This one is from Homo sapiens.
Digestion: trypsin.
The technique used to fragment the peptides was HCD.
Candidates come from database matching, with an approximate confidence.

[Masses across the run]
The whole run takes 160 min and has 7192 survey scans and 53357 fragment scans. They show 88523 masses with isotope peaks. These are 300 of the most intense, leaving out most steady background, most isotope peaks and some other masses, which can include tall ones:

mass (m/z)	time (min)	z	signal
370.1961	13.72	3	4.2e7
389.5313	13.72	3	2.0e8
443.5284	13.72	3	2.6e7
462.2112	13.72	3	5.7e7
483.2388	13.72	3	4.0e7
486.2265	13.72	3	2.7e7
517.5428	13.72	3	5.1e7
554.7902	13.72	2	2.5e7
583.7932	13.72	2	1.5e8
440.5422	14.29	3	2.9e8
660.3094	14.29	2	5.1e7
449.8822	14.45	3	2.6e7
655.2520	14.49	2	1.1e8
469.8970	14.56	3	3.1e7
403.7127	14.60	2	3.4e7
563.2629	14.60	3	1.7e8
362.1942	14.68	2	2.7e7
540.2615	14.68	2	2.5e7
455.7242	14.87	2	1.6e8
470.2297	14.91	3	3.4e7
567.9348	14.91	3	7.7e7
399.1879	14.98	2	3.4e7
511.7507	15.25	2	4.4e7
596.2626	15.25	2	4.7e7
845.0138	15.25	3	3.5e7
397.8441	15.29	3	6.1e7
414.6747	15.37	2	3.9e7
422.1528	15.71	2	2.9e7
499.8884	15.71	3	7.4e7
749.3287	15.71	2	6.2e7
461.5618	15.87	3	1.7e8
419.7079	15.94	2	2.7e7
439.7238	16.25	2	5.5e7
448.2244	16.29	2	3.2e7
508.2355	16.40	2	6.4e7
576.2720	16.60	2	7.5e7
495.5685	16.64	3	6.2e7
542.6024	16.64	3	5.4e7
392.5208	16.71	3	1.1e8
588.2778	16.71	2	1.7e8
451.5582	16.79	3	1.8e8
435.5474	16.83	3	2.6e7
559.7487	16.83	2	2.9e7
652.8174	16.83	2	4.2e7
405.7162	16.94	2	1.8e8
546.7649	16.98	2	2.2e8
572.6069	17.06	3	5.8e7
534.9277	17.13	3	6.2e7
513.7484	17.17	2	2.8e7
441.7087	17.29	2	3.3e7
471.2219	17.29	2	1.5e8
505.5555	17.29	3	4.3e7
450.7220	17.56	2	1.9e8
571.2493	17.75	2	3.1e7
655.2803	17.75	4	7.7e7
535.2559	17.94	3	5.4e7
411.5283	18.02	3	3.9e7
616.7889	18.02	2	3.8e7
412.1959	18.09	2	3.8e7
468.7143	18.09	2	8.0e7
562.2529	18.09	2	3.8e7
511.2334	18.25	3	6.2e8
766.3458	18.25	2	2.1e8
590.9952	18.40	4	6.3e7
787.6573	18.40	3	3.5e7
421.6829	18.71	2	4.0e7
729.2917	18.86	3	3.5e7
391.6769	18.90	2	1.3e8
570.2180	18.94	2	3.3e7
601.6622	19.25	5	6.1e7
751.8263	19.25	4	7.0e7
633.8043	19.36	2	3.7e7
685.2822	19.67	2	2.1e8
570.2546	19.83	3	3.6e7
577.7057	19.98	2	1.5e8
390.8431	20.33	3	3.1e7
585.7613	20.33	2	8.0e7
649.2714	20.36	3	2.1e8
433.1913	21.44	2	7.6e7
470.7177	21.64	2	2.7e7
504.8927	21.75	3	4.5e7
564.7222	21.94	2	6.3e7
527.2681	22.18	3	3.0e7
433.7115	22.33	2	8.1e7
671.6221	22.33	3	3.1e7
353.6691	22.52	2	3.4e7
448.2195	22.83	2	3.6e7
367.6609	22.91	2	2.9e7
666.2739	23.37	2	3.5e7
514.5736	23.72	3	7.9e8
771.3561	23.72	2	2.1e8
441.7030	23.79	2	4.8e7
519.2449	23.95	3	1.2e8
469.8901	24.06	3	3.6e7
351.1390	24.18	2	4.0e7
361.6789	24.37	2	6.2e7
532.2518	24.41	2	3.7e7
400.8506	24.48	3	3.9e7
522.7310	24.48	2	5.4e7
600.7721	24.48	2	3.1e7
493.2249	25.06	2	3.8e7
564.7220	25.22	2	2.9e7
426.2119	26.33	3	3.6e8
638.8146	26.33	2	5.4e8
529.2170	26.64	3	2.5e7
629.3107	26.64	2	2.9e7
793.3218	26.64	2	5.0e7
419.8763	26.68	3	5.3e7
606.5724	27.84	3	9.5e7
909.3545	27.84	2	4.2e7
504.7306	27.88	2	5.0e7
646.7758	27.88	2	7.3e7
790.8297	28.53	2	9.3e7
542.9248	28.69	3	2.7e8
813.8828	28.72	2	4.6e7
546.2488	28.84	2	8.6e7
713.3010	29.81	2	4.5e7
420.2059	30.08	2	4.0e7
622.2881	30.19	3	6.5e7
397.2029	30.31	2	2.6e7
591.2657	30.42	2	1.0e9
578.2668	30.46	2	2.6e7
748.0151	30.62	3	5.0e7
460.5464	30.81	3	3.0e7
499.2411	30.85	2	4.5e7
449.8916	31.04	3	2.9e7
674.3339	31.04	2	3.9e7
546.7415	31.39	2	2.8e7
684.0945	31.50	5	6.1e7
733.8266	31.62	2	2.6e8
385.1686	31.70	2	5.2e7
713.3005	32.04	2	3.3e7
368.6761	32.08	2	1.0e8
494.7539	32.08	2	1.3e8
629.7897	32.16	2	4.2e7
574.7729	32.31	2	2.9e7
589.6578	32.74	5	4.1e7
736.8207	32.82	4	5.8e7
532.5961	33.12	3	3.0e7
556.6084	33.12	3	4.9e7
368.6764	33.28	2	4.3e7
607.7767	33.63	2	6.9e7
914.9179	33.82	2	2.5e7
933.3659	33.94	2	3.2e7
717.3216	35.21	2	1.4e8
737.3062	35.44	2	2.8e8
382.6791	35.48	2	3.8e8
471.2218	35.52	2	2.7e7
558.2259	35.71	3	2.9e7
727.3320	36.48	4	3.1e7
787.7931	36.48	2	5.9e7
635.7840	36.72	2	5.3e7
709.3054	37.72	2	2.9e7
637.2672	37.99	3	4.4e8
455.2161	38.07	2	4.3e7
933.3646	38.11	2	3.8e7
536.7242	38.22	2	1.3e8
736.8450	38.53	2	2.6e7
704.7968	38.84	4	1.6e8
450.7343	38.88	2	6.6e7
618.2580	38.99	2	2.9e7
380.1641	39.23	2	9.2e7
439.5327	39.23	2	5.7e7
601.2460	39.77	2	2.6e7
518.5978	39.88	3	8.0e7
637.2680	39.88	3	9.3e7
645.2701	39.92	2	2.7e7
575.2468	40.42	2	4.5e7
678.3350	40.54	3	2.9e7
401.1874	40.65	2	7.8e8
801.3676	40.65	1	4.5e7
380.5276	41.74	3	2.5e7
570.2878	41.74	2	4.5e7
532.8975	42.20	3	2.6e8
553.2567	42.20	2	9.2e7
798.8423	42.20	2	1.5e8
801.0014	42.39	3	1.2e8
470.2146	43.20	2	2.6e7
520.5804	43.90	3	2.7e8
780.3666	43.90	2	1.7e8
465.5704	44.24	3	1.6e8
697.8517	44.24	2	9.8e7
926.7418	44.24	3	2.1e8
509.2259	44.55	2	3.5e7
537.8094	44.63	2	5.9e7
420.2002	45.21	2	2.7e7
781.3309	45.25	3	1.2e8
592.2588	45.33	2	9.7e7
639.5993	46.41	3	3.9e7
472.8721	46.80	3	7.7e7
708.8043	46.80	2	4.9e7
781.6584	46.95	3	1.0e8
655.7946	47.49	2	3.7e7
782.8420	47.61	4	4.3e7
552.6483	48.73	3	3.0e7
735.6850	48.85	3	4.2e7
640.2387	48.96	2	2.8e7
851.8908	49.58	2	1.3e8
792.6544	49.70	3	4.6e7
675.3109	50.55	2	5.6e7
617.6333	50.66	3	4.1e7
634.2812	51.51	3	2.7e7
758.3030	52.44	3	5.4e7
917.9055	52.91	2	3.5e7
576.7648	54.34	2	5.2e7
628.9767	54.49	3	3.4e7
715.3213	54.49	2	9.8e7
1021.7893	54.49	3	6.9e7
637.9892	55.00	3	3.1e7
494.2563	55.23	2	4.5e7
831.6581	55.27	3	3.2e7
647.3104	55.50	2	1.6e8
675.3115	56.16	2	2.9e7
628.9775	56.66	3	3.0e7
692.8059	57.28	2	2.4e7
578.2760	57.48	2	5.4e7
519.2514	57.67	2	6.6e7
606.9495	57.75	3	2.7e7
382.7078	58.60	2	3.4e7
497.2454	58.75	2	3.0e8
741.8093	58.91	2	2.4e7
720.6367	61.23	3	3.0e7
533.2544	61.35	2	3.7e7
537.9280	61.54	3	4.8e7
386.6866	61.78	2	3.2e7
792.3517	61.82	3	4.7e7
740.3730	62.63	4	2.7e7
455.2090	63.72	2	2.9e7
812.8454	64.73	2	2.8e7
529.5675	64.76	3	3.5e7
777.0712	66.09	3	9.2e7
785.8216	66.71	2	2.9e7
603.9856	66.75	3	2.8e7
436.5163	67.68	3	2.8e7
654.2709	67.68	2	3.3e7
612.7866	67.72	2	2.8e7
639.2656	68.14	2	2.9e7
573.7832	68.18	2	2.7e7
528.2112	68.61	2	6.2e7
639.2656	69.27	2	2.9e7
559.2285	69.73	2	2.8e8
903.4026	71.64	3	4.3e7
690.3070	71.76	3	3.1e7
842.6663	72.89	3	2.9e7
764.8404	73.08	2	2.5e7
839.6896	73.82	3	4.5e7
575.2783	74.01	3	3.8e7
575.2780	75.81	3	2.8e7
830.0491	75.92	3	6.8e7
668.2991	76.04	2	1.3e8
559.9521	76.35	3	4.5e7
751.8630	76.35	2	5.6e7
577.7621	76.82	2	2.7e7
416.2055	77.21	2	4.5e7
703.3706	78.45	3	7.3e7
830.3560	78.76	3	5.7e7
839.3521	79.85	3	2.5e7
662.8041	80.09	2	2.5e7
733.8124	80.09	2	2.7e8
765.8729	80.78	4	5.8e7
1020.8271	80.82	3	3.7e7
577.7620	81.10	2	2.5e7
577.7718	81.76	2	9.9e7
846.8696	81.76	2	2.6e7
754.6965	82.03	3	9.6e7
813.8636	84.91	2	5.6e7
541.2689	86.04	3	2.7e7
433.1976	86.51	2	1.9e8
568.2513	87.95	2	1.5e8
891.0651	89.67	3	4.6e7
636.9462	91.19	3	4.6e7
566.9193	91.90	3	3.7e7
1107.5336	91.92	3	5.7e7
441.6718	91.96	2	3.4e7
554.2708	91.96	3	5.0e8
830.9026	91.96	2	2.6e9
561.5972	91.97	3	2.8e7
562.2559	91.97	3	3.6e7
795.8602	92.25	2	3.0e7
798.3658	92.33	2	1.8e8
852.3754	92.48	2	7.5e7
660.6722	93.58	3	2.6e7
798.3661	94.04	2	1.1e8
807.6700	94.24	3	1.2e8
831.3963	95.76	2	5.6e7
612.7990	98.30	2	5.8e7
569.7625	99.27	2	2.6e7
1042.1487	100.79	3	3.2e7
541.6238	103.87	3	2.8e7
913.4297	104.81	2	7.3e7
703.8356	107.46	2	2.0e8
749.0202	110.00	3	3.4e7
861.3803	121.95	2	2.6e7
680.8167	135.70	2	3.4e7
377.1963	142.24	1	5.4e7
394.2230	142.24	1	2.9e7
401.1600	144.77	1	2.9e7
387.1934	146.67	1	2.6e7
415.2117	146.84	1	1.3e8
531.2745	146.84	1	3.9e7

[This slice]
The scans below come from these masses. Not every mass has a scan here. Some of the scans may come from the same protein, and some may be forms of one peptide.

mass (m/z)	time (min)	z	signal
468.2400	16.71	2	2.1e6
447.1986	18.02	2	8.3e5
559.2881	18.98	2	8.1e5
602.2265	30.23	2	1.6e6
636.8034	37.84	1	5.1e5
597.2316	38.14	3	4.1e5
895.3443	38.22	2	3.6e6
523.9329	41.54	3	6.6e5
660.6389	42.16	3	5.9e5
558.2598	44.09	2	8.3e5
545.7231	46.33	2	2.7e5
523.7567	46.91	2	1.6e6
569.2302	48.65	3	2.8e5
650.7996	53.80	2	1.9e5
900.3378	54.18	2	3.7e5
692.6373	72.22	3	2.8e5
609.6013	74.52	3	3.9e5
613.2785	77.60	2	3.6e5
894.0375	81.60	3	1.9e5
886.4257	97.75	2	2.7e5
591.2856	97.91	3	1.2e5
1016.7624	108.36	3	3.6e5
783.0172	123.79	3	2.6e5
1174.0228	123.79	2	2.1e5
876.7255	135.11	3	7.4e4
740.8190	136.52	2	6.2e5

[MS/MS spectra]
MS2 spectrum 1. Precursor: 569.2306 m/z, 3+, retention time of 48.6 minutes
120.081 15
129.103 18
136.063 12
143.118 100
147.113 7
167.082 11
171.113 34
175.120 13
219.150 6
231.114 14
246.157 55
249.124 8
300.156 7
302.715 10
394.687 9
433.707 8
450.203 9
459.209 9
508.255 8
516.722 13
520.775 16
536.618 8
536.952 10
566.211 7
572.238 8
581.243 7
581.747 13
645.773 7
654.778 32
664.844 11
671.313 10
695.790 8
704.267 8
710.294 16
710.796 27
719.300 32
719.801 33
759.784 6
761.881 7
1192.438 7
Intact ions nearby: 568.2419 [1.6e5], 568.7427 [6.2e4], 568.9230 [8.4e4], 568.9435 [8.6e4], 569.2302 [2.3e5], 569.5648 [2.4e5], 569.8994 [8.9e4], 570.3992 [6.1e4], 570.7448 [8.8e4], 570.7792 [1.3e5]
Best hit: GIEFEDESS(ph)DRDAR
Posterior probability: 0.50
Alternative assignments: GIEFEDES(ph)SDRDAR (0.50)
Protein: Soluble lamin-associated protein of 75 kDa (FAM169A, Q9Y6X4)
Annotation (first sequence):
* 120.081 = imm F
* 143.118 = a2+
* 171.113 = b2+
* 175.120 = y1+
* 246.157 = y2+
* 300.156 = b3+
* 394.687 = y7-H3PO4++
* 459.209 = y8-H3PO4++
* 516.722 = y9-H3PO4++
* 581.243 = y10-H3PO4++
* 654.778 = y11-H3PO4++
* 719.300 = y12-H3PO4++
* 719.801 = y12-H3PO4++ isotope
* 759.784 = y12-NH3++

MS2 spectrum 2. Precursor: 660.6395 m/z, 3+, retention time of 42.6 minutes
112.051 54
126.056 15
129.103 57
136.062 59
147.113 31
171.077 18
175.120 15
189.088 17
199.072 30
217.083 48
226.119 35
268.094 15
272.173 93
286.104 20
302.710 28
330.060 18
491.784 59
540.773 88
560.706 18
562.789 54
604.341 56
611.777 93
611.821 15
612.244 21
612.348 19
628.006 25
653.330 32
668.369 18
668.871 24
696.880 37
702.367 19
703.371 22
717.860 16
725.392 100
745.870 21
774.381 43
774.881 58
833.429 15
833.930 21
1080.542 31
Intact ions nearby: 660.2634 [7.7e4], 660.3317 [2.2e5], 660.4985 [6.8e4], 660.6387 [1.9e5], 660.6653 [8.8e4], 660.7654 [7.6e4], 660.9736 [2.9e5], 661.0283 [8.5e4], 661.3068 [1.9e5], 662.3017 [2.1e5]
Best hit: ESSEGGGAPQPPPRPPS(ph)PR
Posterior probability: 0.90
Protein: SH3 and multiple ankyrin repeat domains protein 1 (SHANK1, Q9Y566)
Annotation:
* 175.120 = y1+
* 189.088 = a2+
* 199.072 = b2-H2O+
* 217.083 = b2+
* 226.119 = int. PQ
* 272.173 = y2+
* 286.104 = b3-H2O+
* 491.784 = y9-H3PO4++
* 540.773 = y9++
* 604.341 = y11-H3PO4++
* 653.330 = y11++
* 668.369 = y13-H3PO4++
* 668.871 = y13-H3PO4++ isotope
* 696.880 = y14-H3PO4++
* 725.392 = y15-H3PO4++
* 745.870 = y14++
* 774.381 = y15++
* 774.881 = y15++ isotope
* 833.429 = y17-H3PO4++
* 833.930 = y17-H3PO4++ isotope
* 1080.542 = y9+

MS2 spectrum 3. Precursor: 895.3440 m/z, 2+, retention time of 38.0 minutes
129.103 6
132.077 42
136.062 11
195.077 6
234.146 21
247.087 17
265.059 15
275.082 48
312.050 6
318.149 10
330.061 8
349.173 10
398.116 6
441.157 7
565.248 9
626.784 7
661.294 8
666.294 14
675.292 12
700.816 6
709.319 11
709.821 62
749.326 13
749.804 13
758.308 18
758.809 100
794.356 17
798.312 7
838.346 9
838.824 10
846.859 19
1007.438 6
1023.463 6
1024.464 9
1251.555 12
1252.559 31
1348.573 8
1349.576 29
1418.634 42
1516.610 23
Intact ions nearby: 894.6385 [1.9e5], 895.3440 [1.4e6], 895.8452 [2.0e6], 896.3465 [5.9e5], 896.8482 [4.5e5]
Best hit: NC(cam)PS(ph)PMQTGATTDDSK
Posterior probability: 0.99
Protein: ELAV-like protein 4 (ELAVL4, P26378)
Annotation:
* 129.103 = y1-H2O+
* 234.146 = y2+
* 247.087 = a2+
* 275.082 = b2+
* 349.173 = y3+
* 441.157 = b4-H3PO4+
* 565.248 = y5+
* 666.294 = y6+
* 709.319 = y14-H3PO4++
* 758.308 = y14++
* 794.356 = y8+
* 1023.463 = y10+
* 1251.555 = y12+

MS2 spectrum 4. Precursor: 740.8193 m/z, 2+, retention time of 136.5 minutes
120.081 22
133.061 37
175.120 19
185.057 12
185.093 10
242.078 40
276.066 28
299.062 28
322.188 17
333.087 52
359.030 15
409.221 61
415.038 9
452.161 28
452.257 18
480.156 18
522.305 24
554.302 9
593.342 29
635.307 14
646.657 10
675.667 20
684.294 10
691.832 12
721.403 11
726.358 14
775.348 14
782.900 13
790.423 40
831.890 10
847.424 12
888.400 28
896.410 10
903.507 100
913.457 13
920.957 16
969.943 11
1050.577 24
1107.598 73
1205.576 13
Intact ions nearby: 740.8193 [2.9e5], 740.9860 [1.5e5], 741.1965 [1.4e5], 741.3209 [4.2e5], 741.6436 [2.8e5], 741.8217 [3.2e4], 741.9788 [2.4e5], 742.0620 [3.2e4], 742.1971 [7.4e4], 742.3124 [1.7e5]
Best hit: DC(cam)GFLS(ph)QALSFR
Posterior probability: 0.99
Protein: Disks large homolog 4 (DLG4, P78352)
Annotation:
* 120.081 = imm F
* 175.120 = y1+
* 276.066 = b2+
* 322.188 = y2+
* 333.087 = b3+
* 409.221 = y3+
* 452.161 = a4+
* 452.257 = y8-H3PO4++
* 480.156 = b4+
* 522.305 = y4+
* 554.302 = y10-H3PO4++
* 593.342 = y5+
* 691.832 = p-H3PO4++
* 721.403 = y6+
* 790.423 = y7-H3PO4+
* 888.400 = y7+
* 903.507 = y8-H3PO4+
* 1050.577 = y9-H3PO4+
* 1107.598 = y10-H3PO4+
* 1205.576 = y10+

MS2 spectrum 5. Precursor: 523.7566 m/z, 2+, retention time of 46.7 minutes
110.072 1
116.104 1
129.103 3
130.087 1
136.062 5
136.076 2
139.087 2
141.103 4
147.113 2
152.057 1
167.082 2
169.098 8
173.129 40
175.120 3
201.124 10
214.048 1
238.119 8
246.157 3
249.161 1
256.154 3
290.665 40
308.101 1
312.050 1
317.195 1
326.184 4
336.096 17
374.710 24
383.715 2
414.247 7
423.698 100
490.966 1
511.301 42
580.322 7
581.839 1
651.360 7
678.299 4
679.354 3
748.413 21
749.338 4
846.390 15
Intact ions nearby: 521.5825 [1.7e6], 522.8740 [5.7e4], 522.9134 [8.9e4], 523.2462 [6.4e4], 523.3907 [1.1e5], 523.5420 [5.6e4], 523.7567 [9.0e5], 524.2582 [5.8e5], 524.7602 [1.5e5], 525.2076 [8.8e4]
Best hit: SLPAS(ph)PPAAR
Posterior probability: 0.99
Protein: SH3 and multiple ankyrin repeat domains protein 1 (SHANK1, Q9Y566)
Annotation:
* 141.103 = int. PA-CO
* 169.098 = int. PA
* 173.129 = a2+
* 175.120 = y1+
* 201.124 = b2+
* 246.157 = y2+
* 256.154 = y5++
* 290.665 = y6-H3PO4++
* 317.195 = y3+
* 326.184 = y7-H3PO4++
* 336.096 = int. PAS(ph)
* 374.710 = y8-H3PO4++
* 414.247 = y4+
* 423.698 = y8++
* 511.301 = y5+
* 580.322 = y6-H3PO4+
* 651.360 = y7-H3PO4+
* 678.299 = y6+
* 748.413 = y8-H3PO4+
* 749.338 = y7+
* 846.390 = y8+

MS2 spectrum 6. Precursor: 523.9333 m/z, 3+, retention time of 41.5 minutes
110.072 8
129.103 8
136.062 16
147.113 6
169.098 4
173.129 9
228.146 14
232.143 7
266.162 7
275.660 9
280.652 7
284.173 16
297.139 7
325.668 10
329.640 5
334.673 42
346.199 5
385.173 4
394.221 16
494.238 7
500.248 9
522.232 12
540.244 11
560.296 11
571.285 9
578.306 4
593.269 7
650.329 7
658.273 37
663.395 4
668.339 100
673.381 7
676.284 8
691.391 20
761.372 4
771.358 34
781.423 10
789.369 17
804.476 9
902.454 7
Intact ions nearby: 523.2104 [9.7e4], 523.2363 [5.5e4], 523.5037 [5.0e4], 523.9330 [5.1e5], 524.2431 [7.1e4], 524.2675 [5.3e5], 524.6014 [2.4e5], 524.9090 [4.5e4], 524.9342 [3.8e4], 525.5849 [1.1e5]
Best hit: RAPS(ph)PSLLPASEHK
Posterior probability: 0.99
Protein: SH3 and multiple ankyrin repeat domains protein 1 (SHANK1, Q9Y566)
Annotation:
* 110.072 = imm H
* 129.103 = y1-H2O+
* 147.113 = y1+
* 169.098 = int. AP
* 228.146 = b2+
* 266.162 = y2-H2O+
* 284.173 = y2+
* 325.668 = y6-H2O++
* 329.640 = b6-H2O++
* 334.673 = y6++
* 346.199 = b7-H3PO4++
* 385.173 = int. PASE
* 394.221 = b4-H3PO4+
* 500.248 = y4+
* 522.232 = int. PASEH
* 571.285 = y5+
* 578.306 = b6-H3PO4+
* 650.329 = y6-H2O+
* 658.273 = b6-H2O+
* 668.339 = y6+
* 676.284 = b6+
* 691.391 = b7-H3PO4+
* 761.372 = a7+
* 771.358 = b7-H2O+
* 781.423 = y7+
* 789.369 = b7+
* 804.476 = b8-H3PO4+
* 902.454 = b8+

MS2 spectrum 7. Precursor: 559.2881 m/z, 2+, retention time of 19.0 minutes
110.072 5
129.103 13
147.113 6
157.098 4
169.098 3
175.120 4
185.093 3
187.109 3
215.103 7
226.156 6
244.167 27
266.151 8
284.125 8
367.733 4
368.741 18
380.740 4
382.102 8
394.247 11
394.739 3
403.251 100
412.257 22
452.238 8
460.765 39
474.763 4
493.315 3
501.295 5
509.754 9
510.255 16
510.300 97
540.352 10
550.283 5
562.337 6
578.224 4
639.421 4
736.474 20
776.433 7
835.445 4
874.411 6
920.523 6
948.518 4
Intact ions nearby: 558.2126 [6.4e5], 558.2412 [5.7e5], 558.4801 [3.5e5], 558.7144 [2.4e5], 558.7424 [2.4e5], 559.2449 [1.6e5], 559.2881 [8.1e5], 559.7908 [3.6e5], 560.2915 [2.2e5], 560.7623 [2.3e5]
Best hit: VDS(ph)PVKPAPK
Posterior probability: 0.99
Protein: Protein unc-79 homolog (UNC79, Q9P2D8)
Annotation:
* 129.103 = y1-H2O+
* 147.113 = y1+
* 169.098 = int. PA
* 187.109 = a2+
* 215.103 = b2+
* 226.156 = y2-H2O+
* 244.167 = y2+
* 266.151 = int. PAP
* 284.125 = b3-H3PO4+
* 368.741 = y7++
* 382.102 = b3+
* 394.247 = y4-H2O+
* 403.251 = y8-H3PO4++
* 412.257 = y4+
* 452.238 = y8++
* 460.765 = y9-H3PO4++
* 493.315 = int. PVKPA
* 509.754 = y9++
* 510.300 = p-H3PO4++
* 540.352 = y5+
* 550.283 = p-H2O++
* 578.224 = b5+
* 639.421 = y6+
* 736.474 = y7+
* 776.433 = b8-H3PO4+
* 874.411 = b8+
* 920.523 = y9-H3PO4+

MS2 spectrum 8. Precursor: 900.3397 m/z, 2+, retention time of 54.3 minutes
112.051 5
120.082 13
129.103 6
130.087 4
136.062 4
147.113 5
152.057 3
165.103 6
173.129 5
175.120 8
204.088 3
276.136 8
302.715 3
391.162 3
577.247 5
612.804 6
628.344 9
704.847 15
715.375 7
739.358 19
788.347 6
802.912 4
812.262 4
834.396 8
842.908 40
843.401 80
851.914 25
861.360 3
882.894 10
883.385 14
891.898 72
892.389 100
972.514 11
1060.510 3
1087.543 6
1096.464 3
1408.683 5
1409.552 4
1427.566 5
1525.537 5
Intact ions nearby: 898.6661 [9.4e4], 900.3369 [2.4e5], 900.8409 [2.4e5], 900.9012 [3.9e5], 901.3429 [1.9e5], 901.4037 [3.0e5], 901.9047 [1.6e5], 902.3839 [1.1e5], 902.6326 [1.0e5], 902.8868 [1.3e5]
Best hit: FQDSEFSS(ph)SQGEDEK
Posterior probability: 0.35
Alternative assignments: FQDSEFSSS(ph)QGEDEK (0.25); FQDSEFS(ph)SSQGEDEK (0.25); another sequence or form (0.15)
Protein: Soluble lamin-associated protein of 75 kDa (FAM169A, Q9Y6X4)
Annotation (first sequence):
* 120.082 = imm F
* 129.103 = y1-H2O+
* 130.087 = y1-NH3+
* 147.113 = y1+
* 276.136 = b2+
* 391.162 = b3+
* 577.247 = y5+
* 861.360 = y8-H3PO4+

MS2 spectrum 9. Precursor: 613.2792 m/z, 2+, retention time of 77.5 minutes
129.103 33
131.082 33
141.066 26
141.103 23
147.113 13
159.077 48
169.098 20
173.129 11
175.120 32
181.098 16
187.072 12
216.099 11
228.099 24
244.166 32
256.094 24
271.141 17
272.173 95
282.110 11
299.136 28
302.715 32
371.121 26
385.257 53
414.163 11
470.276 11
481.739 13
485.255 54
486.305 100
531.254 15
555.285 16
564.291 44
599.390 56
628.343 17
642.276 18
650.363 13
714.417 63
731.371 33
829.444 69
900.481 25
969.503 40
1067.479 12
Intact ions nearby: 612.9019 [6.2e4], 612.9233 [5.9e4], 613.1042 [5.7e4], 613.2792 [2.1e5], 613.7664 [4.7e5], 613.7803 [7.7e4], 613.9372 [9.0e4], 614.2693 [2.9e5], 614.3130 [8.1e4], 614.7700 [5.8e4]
Best hit: S(ph)VDISLGDSPR
Posterior probability: 0.85
Alternative assignments: another sequence or form (0.15)
Protein: Pleckstrin homology domain-containing family A member 7 (PLEKHA7, Q6IQ23)
Annotation:
* 169.098 = b2-H3PO4+
* 175.120 = y1+
* 272.173 = y2+
* 531.254 = y5+
* 564.291 = p-H3PO4++
* 731.371 = y7+

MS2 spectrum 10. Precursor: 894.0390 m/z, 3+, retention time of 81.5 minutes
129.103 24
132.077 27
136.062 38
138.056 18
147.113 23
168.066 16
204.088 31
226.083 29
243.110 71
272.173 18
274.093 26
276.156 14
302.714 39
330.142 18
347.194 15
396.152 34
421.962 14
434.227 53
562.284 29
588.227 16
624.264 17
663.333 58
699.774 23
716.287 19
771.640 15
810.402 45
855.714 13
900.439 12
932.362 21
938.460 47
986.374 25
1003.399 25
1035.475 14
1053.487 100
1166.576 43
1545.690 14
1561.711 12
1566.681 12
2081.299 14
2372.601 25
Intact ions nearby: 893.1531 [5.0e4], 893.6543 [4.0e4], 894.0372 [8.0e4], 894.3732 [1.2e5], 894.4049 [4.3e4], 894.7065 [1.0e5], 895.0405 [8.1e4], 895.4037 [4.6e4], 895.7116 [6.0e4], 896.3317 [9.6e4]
Best hit: NQSEEQSEASS(ph)EQLDQFTQSAEK
Posterior probability: 0.65
Alternative assignments: NQSEEQSEAS(ph)SEQLDQFTQSAEK (0.35)
Protein: Soluble lamin-associated protein of 75 kDa (FAM169A, Q9Y6X4)
Annotation (first sequence):
* 129.103 = y1-H2O+
* 147.113 = y1+
* 226.083 = b2-NH3+
* 243.110 = b2+
* 276.156 = y2+
* 330.142 = b3+
* 347.194 = y3+
* 434.227 = y4+
* 562.284 = y5+
* 588.227 = b5+
* 663.333 = y6+
* 716.287 = b6+
* 810.402 = y7+
* 932.362 = b8+
* 938.460 = y8+
* 986.374 = b9-NH3+
* 1003.399 = b9+
* 1035.475 = y9-H2O+
* 1053.487 = y9+
* 1166.576 = y10+

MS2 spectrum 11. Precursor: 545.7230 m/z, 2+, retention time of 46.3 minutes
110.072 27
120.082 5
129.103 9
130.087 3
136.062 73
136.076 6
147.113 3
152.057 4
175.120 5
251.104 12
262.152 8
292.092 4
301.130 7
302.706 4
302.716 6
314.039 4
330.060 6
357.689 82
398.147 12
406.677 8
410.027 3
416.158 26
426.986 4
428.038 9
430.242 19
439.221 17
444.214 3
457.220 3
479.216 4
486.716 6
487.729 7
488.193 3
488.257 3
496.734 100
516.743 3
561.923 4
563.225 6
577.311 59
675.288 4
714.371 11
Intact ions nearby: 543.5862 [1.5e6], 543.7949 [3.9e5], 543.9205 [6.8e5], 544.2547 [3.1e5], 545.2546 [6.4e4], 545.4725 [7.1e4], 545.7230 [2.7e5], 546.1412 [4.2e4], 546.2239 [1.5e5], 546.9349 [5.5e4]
Best hit: DYHFVS(ph)SR
Posterior probability: 0.95
Protein: Disks large homolog 4 (DLG4, P78352)
Annotation:
* 110.072 = imm H
* 120.082 = imm F
* 136.076 = imm Y
* 175.120 = y1+
* 251.104 = a2+
* 262.152 = y2+
* 301.130 = int. YH
* 357.689 = y6-H3PO4++
* 398.147 = b3-H2O+
* 406.677 = y6++
* 416.158 = b3+
* 430.242 = y4-H3PO4+
* 439.221 = y7-H3PO4++
* 496.734 = p-H3PO4++
* 563.225 = b4+
* 577.311 = y5-H3PO4+
* 675.288 = y5+
* 714.371 = y6-H3PO4+

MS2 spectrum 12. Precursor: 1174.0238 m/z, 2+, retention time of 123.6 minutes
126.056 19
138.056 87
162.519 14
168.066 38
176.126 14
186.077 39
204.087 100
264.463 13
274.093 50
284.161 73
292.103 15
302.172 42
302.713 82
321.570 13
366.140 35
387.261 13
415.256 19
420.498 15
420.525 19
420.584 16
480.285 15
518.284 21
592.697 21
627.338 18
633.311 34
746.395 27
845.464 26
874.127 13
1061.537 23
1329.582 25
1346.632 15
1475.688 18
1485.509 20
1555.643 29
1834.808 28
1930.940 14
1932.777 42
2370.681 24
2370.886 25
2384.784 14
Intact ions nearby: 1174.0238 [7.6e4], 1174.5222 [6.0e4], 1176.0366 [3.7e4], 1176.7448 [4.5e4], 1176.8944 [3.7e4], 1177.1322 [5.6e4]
Best hit: TSLITEEEDS(ph)TSEVLDEELK
Posterior probability: 0.65
Alternative assignments: TSLITEEEDST(ph)SEVLDEELK (0.30)
Protein: Soluble lamin-associated protein of 75 kDa (FAM169A, Q9Y6X4)
Annotation (first sequence):
* 284.161 = b3-H2O+
* 302.172 = b3+
* 387.261 = a4+
* 415.256 = b4+
* 518.284 = y4+
* 627.338 = b6-H2O+
* 633.311 = y5+
* 746.395 = y6+
* 845.464 = y7+
* 1061.537 = y9+
* 1329.582 = y11+
* 1346.632 = y12-H3PO4+
* 1475.688 = y13-H3PO4+
* 1555.643 = y13-H2O+
* 1834.808 = y16-H3PO4+
* 1932.777 = y16+

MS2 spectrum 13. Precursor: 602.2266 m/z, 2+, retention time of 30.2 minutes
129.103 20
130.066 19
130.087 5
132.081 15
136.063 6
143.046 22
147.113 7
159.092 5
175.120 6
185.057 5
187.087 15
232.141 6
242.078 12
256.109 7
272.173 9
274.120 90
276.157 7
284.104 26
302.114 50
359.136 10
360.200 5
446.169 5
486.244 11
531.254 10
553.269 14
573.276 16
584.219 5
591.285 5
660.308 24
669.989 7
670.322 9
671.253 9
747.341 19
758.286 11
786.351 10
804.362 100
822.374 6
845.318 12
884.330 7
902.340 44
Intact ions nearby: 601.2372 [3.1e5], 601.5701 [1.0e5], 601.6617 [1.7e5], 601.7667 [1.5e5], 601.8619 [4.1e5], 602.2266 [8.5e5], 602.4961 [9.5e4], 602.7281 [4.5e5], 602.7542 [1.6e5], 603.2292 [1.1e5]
Best hit: DWGSSSGS(ph)QGR
Posterior probability: 0.95
Protein: Disks large homolog 4 (DLG4, P78352)
Annotation:
* 159.092 = imm W
* 175.120 = y1+
* 232.141 = y2+
* 274.120 = a2+
* 284.104 = b2-H2O+
* 302.114 = b2+
* 359.136 = b3+
* 360.200 = y3+
* 446.169 = b4+
* 486.244 = y5-H3PO4+
* 573.276 = y6-H3PO4+
* 584.219 = y5+
* 660.308 = y7-H3PO4+
* 671.253 = y6+
* 747.341 = y8-H3PO4+
* 758.286 = y7+
* 804.362 = y9-H3PO4+
* 845.318 = y8+
* 884.330 = y9-H2O+
* 902.340 = y9+

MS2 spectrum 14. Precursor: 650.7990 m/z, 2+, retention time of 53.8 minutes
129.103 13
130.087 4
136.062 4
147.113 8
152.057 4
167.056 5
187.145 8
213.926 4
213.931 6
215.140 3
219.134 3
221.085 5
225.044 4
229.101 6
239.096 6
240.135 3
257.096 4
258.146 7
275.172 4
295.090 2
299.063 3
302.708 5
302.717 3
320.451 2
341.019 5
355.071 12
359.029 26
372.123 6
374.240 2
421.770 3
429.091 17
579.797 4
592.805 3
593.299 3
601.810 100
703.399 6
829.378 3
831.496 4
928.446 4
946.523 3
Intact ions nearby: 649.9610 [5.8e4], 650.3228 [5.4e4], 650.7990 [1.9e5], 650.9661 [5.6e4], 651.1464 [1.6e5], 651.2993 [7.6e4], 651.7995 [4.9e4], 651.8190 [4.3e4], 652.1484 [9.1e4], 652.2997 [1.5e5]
Best hit: (ac)-T(ph)MDKSELVQK
Posterior probability: 0.99
Protein: 14-3-3 protein beta/alpha (YWHAB, P31946)
Annotation:
* 129.103 = y1-H2O+
* 130.087 = y1-NH3+
* 147.113 = y1+
* 257.096 = b2-H3PO4+
* 258.146 = y2-NH3+
* 275.172 = y2+
* 355.071 = b2+
* 372.123 = b3-H3PO4+
* 374.240 = y3+
* 601.810 = p-H3PO4++
* 703.399 = y6+
* 829.378 = b7-H3PO4+
* 831.496 = y7+
* 928.446 = b8-H3PO4+
* 946.523 = y8+

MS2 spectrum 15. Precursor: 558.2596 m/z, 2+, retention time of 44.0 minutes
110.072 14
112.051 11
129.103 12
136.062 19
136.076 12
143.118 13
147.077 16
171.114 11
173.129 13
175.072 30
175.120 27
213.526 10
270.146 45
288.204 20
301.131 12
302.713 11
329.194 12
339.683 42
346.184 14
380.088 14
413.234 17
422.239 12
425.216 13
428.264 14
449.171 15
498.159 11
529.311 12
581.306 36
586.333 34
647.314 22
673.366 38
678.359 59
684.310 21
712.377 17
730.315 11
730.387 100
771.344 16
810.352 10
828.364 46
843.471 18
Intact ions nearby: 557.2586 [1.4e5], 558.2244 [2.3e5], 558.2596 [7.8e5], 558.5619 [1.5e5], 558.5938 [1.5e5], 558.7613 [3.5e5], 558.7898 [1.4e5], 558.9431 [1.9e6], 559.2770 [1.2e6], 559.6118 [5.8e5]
Best hit: SSLGSGTAS(ph)LR
Posterior probability: 0.95
Protein: Disks large homolog 4 (DLG4, P78352)
Annotation:
* 143.118 = int. LG-CO
* 147.077 = a2+
* 171.114 = int. LG
* 175.072 = b2+
* 175.120 = y1+
* 270.146 = b3-H2O+
* 288.204 = y2+
* 422.239 = y9-H3PO4++
* 428.264 = y4-H3PO4+
* 529.311 = y5-H3PO4+
* 586.333 = y6-H3PO4+
* 673.366 = y7-H3PO4+
* 684.310 = y6+
* 730.387 = y8-H3PO4+
* 771.344 = y7+
* 810.352 = y8-H2O+
* 828.364 = y8+
* 843.471 = y9-H3PO4+

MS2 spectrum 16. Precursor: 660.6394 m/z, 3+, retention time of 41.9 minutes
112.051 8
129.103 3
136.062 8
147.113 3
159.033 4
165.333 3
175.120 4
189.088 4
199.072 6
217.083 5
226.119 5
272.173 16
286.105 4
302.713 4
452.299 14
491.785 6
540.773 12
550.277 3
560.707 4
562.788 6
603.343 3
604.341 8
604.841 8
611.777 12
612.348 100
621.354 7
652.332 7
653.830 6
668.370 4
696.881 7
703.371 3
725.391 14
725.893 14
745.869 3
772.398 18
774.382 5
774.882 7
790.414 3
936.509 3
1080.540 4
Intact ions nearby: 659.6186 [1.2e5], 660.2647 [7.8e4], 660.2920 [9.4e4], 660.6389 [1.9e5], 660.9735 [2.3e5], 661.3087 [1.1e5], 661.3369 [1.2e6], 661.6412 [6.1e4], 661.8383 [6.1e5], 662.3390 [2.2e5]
The same precursor as scan 2. Shared peaks include that scan's b2+, y1+, y2+, y9+, y9++, y14++ and y15++.
Best hit: ESSEGGGAPQPPPRPPS(ph)PR
Posterior probability: 0.90
Protein: SH3 and multiple ankyrin repeat domains protein 1 (SHANK1, Q9Y566)
Annotation:
* 175.120 = y1+
* 189.088 = a2+
* 199.072 = b2-H2O+
* 217.083 = b2+
* 226.119 = int. GAP
* 272.173 = y2+
* 286.105 = b3-H2O+
* 491.785 = y9-H3PO4++
* 540.773 = y9++
* 604.341 = y11-H3PO4++
* 604.841 = y11-H3PO4++ isotope
* 668.370 = y13-H3PO4++
* 696.881 = y14-H3PO4++
* 725.391 = y15-H3PO4++
* 725.893 = y15-H3PO4++ isotope
* 745.869 = y14++
* 774.382 = y15++
* 774.882 = y15++ isotope
* 1080.540 = y9+

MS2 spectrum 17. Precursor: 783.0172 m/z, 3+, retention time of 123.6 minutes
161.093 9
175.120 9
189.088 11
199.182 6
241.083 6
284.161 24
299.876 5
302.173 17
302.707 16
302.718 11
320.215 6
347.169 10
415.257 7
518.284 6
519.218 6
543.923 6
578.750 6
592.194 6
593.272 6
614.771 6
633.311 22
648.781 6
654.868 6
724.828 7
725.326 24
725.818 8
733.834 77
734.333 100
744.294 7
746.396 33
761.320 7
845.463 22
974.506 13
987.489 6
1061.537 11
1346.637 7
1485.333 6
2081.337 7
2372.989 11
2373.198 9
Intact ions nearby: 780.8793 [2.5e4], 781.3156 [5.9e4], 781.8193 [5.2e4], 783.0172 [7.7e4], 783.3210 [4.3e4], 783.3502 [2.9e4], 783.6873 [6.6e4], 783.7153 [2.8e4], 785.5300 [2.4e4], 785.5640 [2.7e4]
Best hit: TSLITEEEDS(ph)TSEVLDEELK
Posterior probability: 0.75
Alternative assignments: TSLITEEEDST(ph)SEVLDEELK (0.15); TSLIT(ph)EEEDSTSEVLDEELK (0.05)
Protein: Soluble lamin-associated protein of 75 kDa (FAM169A, Q9Y6X4)
Annotation (first sequence):
* 161.093 = a2+
* 189.088 = b2+
* 284.161 = b3-H2O+
* 302.173 = b3+
* 415.257 = b4+
* 518.284 = y4+
* 633.311 = y5+
* 746.396 = y6+
* 845.463 = y7+
* 974.506 = y8+
* 1061.537 = y9+
* 1346.637 = y12-H3PO4+

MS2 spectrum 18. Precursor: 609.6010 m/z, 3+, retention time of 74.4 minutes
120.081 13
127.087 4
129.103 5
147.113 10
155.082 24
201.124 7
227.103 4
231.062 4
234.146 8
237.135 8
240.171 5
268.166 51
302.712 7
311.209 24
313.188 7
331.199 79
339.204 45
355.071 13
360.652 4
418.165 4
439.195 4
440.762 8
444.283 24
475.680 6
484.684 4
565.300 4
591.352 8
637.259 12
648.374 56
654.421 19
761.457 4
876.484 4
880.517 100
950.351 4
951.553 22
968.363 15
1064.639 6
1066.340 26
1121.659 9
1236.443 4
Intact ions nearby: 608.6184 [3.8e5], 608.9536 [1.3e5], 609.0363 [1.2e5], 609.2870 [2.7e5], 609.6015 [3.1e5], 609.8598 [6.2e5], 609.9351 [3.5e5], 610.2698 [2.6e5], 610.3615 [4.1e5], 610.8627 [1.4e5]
Best hit: VHSDS(ph)ETDDIGFIPSK
Posterior probability: 0.80
Alternative assignments: VHSDSET(ph)DDIGFIPSK (0.10); VHS(ph)DSETDDIGFIPSK (0.05)
Protein: Disks large homolog 4 (DLG4, P78352)
Annotation (first sequence):
* 120.081 = imm F
* 129.103 = y1-H2O+
* 147.113 = y1+
* 231.062 = int. DD
* 234.146 = y2+
* 237.135 = b2+
* 313.188 = y3-H2O+
* 331.199 = y3+
* 439.195 = b4+
* 444.283 = y4+
* 484.684 = b9-H3PO4++
* 591.352 = y5+
* 637.259 = b6-H3PO4+
* 648.374 = y6+
* 761.457 = y7+
* 876.484 = y8+
* 968.363 = b9-H3PO4+
* 1066.340 = b9+
* 1236.443 = b11+

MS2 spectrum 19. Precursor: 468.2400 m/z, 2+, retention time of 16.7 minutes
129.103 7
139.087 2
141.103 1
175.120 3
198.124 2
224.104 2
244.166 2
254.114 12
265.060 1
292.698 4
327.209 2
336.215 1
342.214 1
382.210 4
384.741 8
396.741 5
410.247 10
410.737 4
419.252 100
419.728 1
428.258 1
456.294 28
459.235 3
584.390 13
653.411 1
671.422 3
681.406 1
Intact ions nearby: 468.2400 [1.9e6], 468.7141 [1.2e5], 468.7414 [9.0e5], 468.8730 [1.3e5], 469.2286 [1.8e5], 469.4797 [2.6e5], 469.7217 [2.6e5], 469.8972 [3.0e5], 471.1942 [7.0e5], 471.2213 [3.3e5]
Best hit: S(ph)PSKPLAR
Posterior probability: 0.99
Protein: Tyrosine-protein phosphatase non-receptor type 4 (PTPN4, P29074)
Annotation:
* 175.120 = y1+
* 254.114 = b3-H3PO4+
* 265.060 = b2+
* 292.698 = y5++
* 327.209 = y6-H2O++
* 336.215 = y6++
* 342.214 = y3-NH3+
* 382.210 = b4-H3PO4+
* 384.741 = y7++
* 419.252 = p-H3PO4++
* 456.294 = y4+
* 459.235 = p-H2O++
* 584.390 = y5+
* 653.411 = y6-H2O+
* 671.422 = y6+

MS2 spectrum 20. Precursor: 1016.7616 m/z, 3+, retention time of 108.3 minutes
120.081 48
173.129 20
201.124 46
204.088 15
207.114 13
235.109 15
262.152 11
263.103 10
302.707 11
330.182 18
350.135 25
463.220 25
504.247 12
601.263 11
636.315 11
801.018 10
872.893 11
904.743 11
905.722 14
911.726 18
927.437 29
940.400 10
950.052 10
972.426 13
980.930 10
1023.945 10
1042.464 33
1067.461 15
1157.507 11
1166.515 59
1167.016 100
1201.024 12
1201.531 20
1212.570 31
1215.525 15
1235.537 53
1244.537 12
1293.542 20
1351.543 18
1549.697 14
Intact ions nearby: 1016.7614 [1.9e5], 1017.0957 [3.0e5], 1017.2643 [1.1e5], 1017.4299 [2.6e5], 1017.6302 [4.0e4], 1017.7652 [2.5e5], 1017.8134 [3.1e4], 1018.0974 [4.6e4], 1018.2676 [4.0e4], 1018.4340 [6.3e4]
Best hit: LSFDSS(ph)PTSSTDGHSSYGLDSGFC(cam)TISR
Posterior probability: 0.85
Alternative assignments: another sequence or form (0.15)
Protein: Cdc42 effector protein 1 (CDC42EP1, Q00587)
Annotation:
* 120.081 = imm F
* 173.129 = a2+
* 201.124 = b2+
* 207.114 = int. SF-CO
* 235.109 = int. SF
* 262.152 = y2+
* 263.103 = int. FD
* 330.182 = b3-H2O+
* 350.135 = int. SFD
* 463.220 = b4+
* 636.315 = y5+
* 927.437 = y8+
* 950.052 = y26+++
* 1023.945 = y19++
* 1042.464 = y9+
* 1067.461 = y20++
* 1157.507 = y22-H2O++
* 1166.515 = y22++
* 1167.016 = y22++ isotope
* 1201.024 = y23-H3PO4++
* 1201.531 = y23-H3PO4++ isotope
* 1212.570 = y11+
* 1244.537 = y24-H3PO4++
* 1549.697 = y14+

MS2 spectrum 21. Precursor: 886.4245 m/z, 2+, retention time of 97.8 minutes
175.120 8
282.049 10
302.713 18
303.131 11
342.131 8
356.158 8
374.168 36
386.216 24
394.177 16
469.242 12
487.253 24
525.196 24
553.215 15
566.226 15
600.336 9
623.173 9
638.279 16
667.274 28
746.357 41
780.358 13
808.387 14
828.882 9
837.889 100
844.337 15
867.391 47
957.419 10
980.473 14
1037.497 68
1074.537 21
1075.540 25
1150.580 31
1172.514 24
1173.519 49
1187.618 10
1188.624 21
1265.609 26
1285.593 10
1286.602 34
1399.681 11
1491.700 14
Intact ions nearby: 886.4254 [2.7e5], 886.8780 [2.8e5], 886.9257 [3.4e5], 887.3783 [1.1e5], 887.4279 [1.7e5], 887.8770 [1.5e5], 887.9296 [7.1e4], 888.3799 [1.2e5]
Best hit: SSQALLSQLYQS(ph)PNR
Posterior probability: 0.99
Protein: ELAV-like protein 4 (ELAVL4, P26378)
Annotation:
* 175.120 = y1+
* 303.131 = b3+
* 356.158 = b4-H2O+
* 374.168 = b4+
* 386.216 = y3+
* 469.242 = b5-H2O+
* 487.253 = b5+
* 553.215 = y4+
* 600.336 = b6+
* 746.357 = y6-H3PO4+
* 844.337 = y6+
* 957.419 = y7+
* 1172.514 = y9+
* 1187.618 = y10-H3PO4+
* 1285.593 = y10+

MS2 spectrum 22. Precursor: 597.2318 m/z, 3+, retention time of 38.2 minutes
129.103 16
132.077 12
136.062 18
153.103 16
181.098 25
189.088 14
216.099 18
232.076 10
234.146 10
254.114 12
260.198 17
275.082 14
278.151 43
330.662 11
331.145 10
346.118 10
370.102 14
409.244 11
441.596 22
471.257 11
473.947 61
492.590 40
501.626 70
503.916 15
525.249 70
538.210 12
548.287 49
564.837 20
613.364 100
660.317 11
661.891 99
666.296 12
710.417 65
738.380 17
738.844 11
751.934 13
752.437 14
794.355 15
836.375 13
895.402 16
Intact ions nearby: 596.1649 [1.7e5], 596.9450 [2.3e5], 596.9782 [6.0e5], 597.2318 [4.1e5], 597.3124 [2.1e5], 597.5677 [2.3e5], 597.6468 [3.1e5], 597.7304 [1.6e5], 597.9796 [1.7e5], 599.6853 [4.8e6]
Same neutral mass as scan 3, in a different charge state and at about the same time. Recurring here: scan 3's b2+, y2+, y6+ and y8+.
Best hit: NC(cam)PS(ph)PMQTGATTDDSK
Posterior probability: 0.90
Protein: ELAV-like protein 4 (ELAVL4, P26378)
Annotation:
* 129.103 = y1-H2O+
* 234.146 = y2+
* 275.082 = b2+
* 538.210 = b5-H3PO4+
* 666.296 = y6+
* 794.355 = y8+
* 895.402 = y9+

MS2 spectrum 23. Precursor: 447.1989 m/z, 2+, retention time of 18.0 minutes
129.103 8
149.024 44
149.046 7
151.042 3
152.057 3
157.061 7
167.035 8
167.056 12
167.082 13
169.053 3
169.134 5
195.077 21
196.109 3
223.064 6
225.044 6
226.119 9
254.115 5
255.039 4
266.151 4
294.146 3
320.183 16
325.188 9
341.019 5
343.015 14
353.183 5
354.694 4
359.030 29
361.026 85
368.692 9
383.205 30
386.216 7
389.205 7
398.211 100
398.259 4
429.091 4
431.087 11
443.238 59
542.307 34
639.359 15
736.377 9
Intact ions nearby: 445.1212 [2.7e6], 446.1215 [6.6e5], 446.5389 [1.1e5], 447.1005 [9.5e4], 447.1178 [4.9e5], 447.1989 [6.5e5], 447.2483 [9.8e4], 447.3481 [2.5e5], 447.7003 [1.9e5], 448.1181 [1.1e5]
Best hit: SS(ph)PVGGGPR
Posterior probability: 0.95
Alternative assignments: S(ph)SPVGGGPR (0.05)
Protein: Cdc42 effector protein 1 (CDC42EP1, Q00587)
Annotation (first sequence):
* 157.061 = b2-H3PO4+
* 254.115 = b3-H3PO4+
* 255.039 = b2+
* 320.183 = y7++
* 353.183 = b4-H3PO4+
* 354.694 = y8-H3PO4++
* 386.216 = y4+
* 398.211 = p-H3PO4++
* 443.238 = y5+
* 542.307 = y6+
* 639.359 = y7+

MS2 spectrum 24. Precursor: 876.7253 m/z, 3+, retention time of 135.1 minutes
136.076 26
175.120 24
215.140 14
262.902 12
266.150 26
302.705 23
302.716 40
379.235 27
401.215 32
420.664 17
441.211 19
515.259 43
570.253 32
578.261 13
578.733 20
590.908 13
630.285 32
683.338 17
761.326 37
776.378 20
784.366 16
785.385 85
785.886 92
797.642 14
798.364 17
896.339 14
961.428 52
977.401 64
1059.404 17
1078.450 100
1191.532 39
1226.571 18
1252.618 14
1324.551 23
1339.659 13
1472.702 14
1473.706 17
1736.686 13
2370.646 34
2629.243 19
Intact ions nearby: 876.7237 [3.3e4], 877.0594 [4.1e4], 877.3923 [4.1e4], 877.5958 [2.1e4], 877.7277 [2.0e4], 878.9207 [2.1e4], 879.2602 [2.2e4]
Best hit: S(ph)GSNLELDYPPALLTTDMDNPER
Posterior probability: 0.75
Alternative assignments: SGS(ph)NLELDYPPALLTTDMDNPER (0.25)
Protein: Serine/threonine-protein kinase LMTK2 (LMTK2, Q8IWU2)
Annotation (first sequence):
* 136.076 = imm Y
* 175.120 = y1+
* 215.140 = int. LT
* 266.150 = int. PPA
* 379.235 = int. PPAL
* 401.215 = y3+
* 441.211 = b5-H3PO4+
* 515.259 = y4+
* 570.253 = b6-H3PO4+
* 630.285 = y5+
* 683.338 = b7-H3PO4+
* 761.326 = y6+
* 776.378 = y14-H2O++
* 785.385 = y14++
* 785.886 = y14++ isotope
* 798.364 = b8-H3PO4+
* 896.339 = b8+
* 961.428 = b9-H3PO4+
* 977.401 = y8+
* 1059.404 = b9+
* 1078.450 = y9+
* 1191.532 = y10+
* 1226.571 = b12-H3PO4+
* 1324.551 = b12+
* 1339.659 = b13-H3PO4+
* 1472.702 = y13+
* 1473.706 = y13+ isotope

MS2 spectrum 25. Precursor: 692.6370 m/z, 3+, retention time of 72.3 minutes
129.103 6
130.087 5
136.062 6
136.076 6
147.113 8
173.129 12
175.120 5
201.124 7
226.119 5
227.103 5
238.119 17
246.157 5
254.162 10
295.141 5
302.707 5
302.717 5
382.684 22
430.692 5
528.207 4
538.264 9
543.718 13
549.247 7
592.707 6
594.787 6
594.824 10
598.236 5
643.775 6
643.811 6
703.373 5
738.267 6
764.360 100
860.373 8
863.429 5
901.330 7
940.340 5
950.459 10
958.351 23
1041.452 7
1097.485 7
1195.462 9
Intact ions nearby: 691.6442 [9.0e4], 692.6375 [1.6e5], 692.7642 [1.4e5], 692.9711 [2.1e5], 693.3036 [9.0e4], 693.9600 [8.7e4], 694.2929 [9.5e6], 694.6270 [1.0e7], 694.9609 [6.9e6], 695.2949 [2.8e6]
Best hit: RPMS(ph)GEYGPASVPEYEAR
Posterior probability: 0.99
Protein: Soluble lamin-associated protein of 75 kDa (FAM169A, Q9Y6X4)
Annotation:
* 136.076 = imm Y
* 175.120 = y1+
* 226.119 = int. GPA
* 227.103 = int. PE
* 246.157 = y2+
* 254.162 = b2+
* 382.684 = y6++
* 430.692 = b8-H3PO4++
* 528.207 = b9++
* 538.264 = y4+
* 598.236 = b11-H2O++
* 738.267 = b6+
* 764.360 = y6+
* 860.373 = b8-H3PO4+
* 863.429 = y7+
* 901.330 = b7+
* 940.340 = b8-H2O+
* 950.459 = y8+
* 958.351 = b8+
* 1195.462 = b11-H2O+

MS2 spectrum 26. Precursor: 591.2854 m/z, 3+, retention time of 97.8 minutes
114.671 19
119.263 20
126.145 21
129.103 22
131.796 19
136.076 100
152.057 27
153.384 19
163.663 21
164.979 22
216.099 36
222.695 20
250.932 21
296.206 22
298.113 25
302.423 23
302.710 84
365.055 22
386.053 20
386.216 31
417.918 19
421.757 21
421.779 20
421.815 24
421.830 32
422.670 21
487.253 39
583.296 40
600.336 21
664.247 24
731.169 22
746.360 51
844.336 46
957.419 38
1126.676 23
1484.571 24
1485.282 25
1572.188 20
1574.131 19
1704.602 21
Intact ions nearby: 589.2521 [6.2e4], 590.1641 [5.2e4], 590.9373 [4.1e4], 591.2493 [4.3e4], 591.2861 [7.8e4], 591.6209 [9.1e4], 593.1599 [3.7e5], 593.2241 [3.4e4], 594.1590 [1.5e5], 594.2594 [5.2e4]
Same neutral mass as scan 21, at another charge and at about the same time. Shared peaks include scan 21's b5+, b6+, y3+, y6+ and y7+.
Best hit: SSQALLSQLYQS(ph)PNR
Posterior probability: 0.90
Protein: ELAV-like protein 4 (ELAVL4, P26378)
Annotation:
* 136.076 = imm Y
* 386.216 = y3+
* 422.670 = y6++
* 487.253 = b5+
* 583.296 = y5-H3PO4+
* 600.336 = b6+
* 664.247 = y5-NH3+
* 746.360 = y6-H3PO4+
* 844.336 = y6+
* 957.419 = y7+

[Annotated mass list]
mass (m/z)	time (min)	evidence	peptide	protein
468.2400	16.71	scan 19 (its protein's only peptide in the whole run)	S(ph)PSKPLAR	PTPN4 (rests on one peptide)
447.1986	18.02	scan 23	SS(ph)PVGGGPR (site uncertain)	CDC42EP1
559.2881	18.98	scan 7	VDS(ph)PVKPAPK	UNC79
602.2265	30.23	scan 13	DWGSSSGS(ph)QGR	DLG4
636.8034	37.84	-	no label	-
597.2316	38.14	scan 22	NC(cam)PS(ph)PMQTGATTDDSK	ELAVL4
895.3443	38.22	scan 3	NC(cam)PS(ph)PMQTGATTDDSK	ELAVL4
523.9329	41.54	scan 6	RAPS(ph)PSLLPASEHK	SHANK1
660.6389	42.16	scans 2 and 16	ESSEGGGAPQPPPRPPS(ph)PR	SHANK1
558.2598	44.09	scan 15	SSLGSGTAS(ph)LR	DLG4
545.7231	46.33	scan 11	DYHFVS(ph)SR	DLG4
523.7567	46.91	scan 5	SLPAS(ph)PPAAR	SHANK1
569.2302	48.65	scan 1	GIEFEDESS(ph)DRDAR (site uncertain)	FAM169A
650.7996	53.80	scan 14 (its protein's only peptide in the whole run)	(ac)-T(ph)MDKSELVQK	YWHAB (rests on one peptide)
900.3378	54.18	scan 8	FQDSEFSS(ph)SQGEDEK (site uncertain)	FAM169A
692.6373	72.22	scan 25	RPMS(ph)GEYGPASVPEYEAR	FAM169A
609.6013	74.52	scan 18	VHSDS(ph)ETDDIGFIPSK (site uncertain)	DLG4
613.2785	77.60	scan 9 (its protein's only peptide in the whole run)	S(ph)VDISLGDSPR	PLEKHA7 (rests on one peptide)
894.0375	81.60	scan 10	NQSEEQSEASS(ph)EQLDQFTQSAEK (site uncertain)	FAM169A
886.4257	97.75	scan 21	SSQALLSQLYQS(ph)PNR	ELAVL4
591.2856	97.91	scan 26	SSQALLSQLYQS(ph)PNR	ELAVL4
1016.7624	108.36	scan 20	LSFDSS(ph)PTSSTDGHSSYGLDSGFC(cam)TISR	CDC42EP1
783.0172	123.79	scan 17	TSLITEEEDS(ph)TSEVLDEELK (site uncertain)	FAM169A
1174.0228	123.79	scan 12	TSLITEEEDS(ph)TSEVLDEELK (site uncertain)	FAM169A
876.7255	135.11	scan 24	S(ph)GSNLELDYPPALLTTDMDNPER (site uncertain)	LMTK2
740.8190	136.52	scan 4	DC(cam)GFLS(ph)QALSFR	DLG4

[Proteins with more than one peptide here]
- Scans 1, 8, 10, 12, 17 and 25: 5 peptides of Soluble lamin-associated protein of 75 kDa (FAM169A, Q9Y6X4). These scans cover residues 275-292, 342-356, 391-404, 438-457 and 609-631 of its 670 residues.
- Scans 2, 5, 6 and 16: 3 peptides of SH3 and multiple ankyrin repeat domains protein 1 (SHANK1, Q9Y566). These scans cover residues 1366-1384, 1432-1441 and 1997-2010 of its 2161 residues.
- Scans 3, 21, 22 and 26: 2 peptides of ELAV-like protein 4 (ELAVL4, P26378). These scans cover residues 35-50 and 222-236 of its 385 residues.
- Scans 4, 11, 13, 15 and 18: 5 peptides of Disks large homolog 4 (DLG4, P78352). These scans cover residues 414-424, 444-455, 476-491, 506-516 and 579-586 of its 724 residues.
- Scans 20 and 23: 2 peptides of Cdc42 effector protein 1 (CDC42EP1, Q00587). These scans cover residues 138-165 and 302-310 of its 391 residues.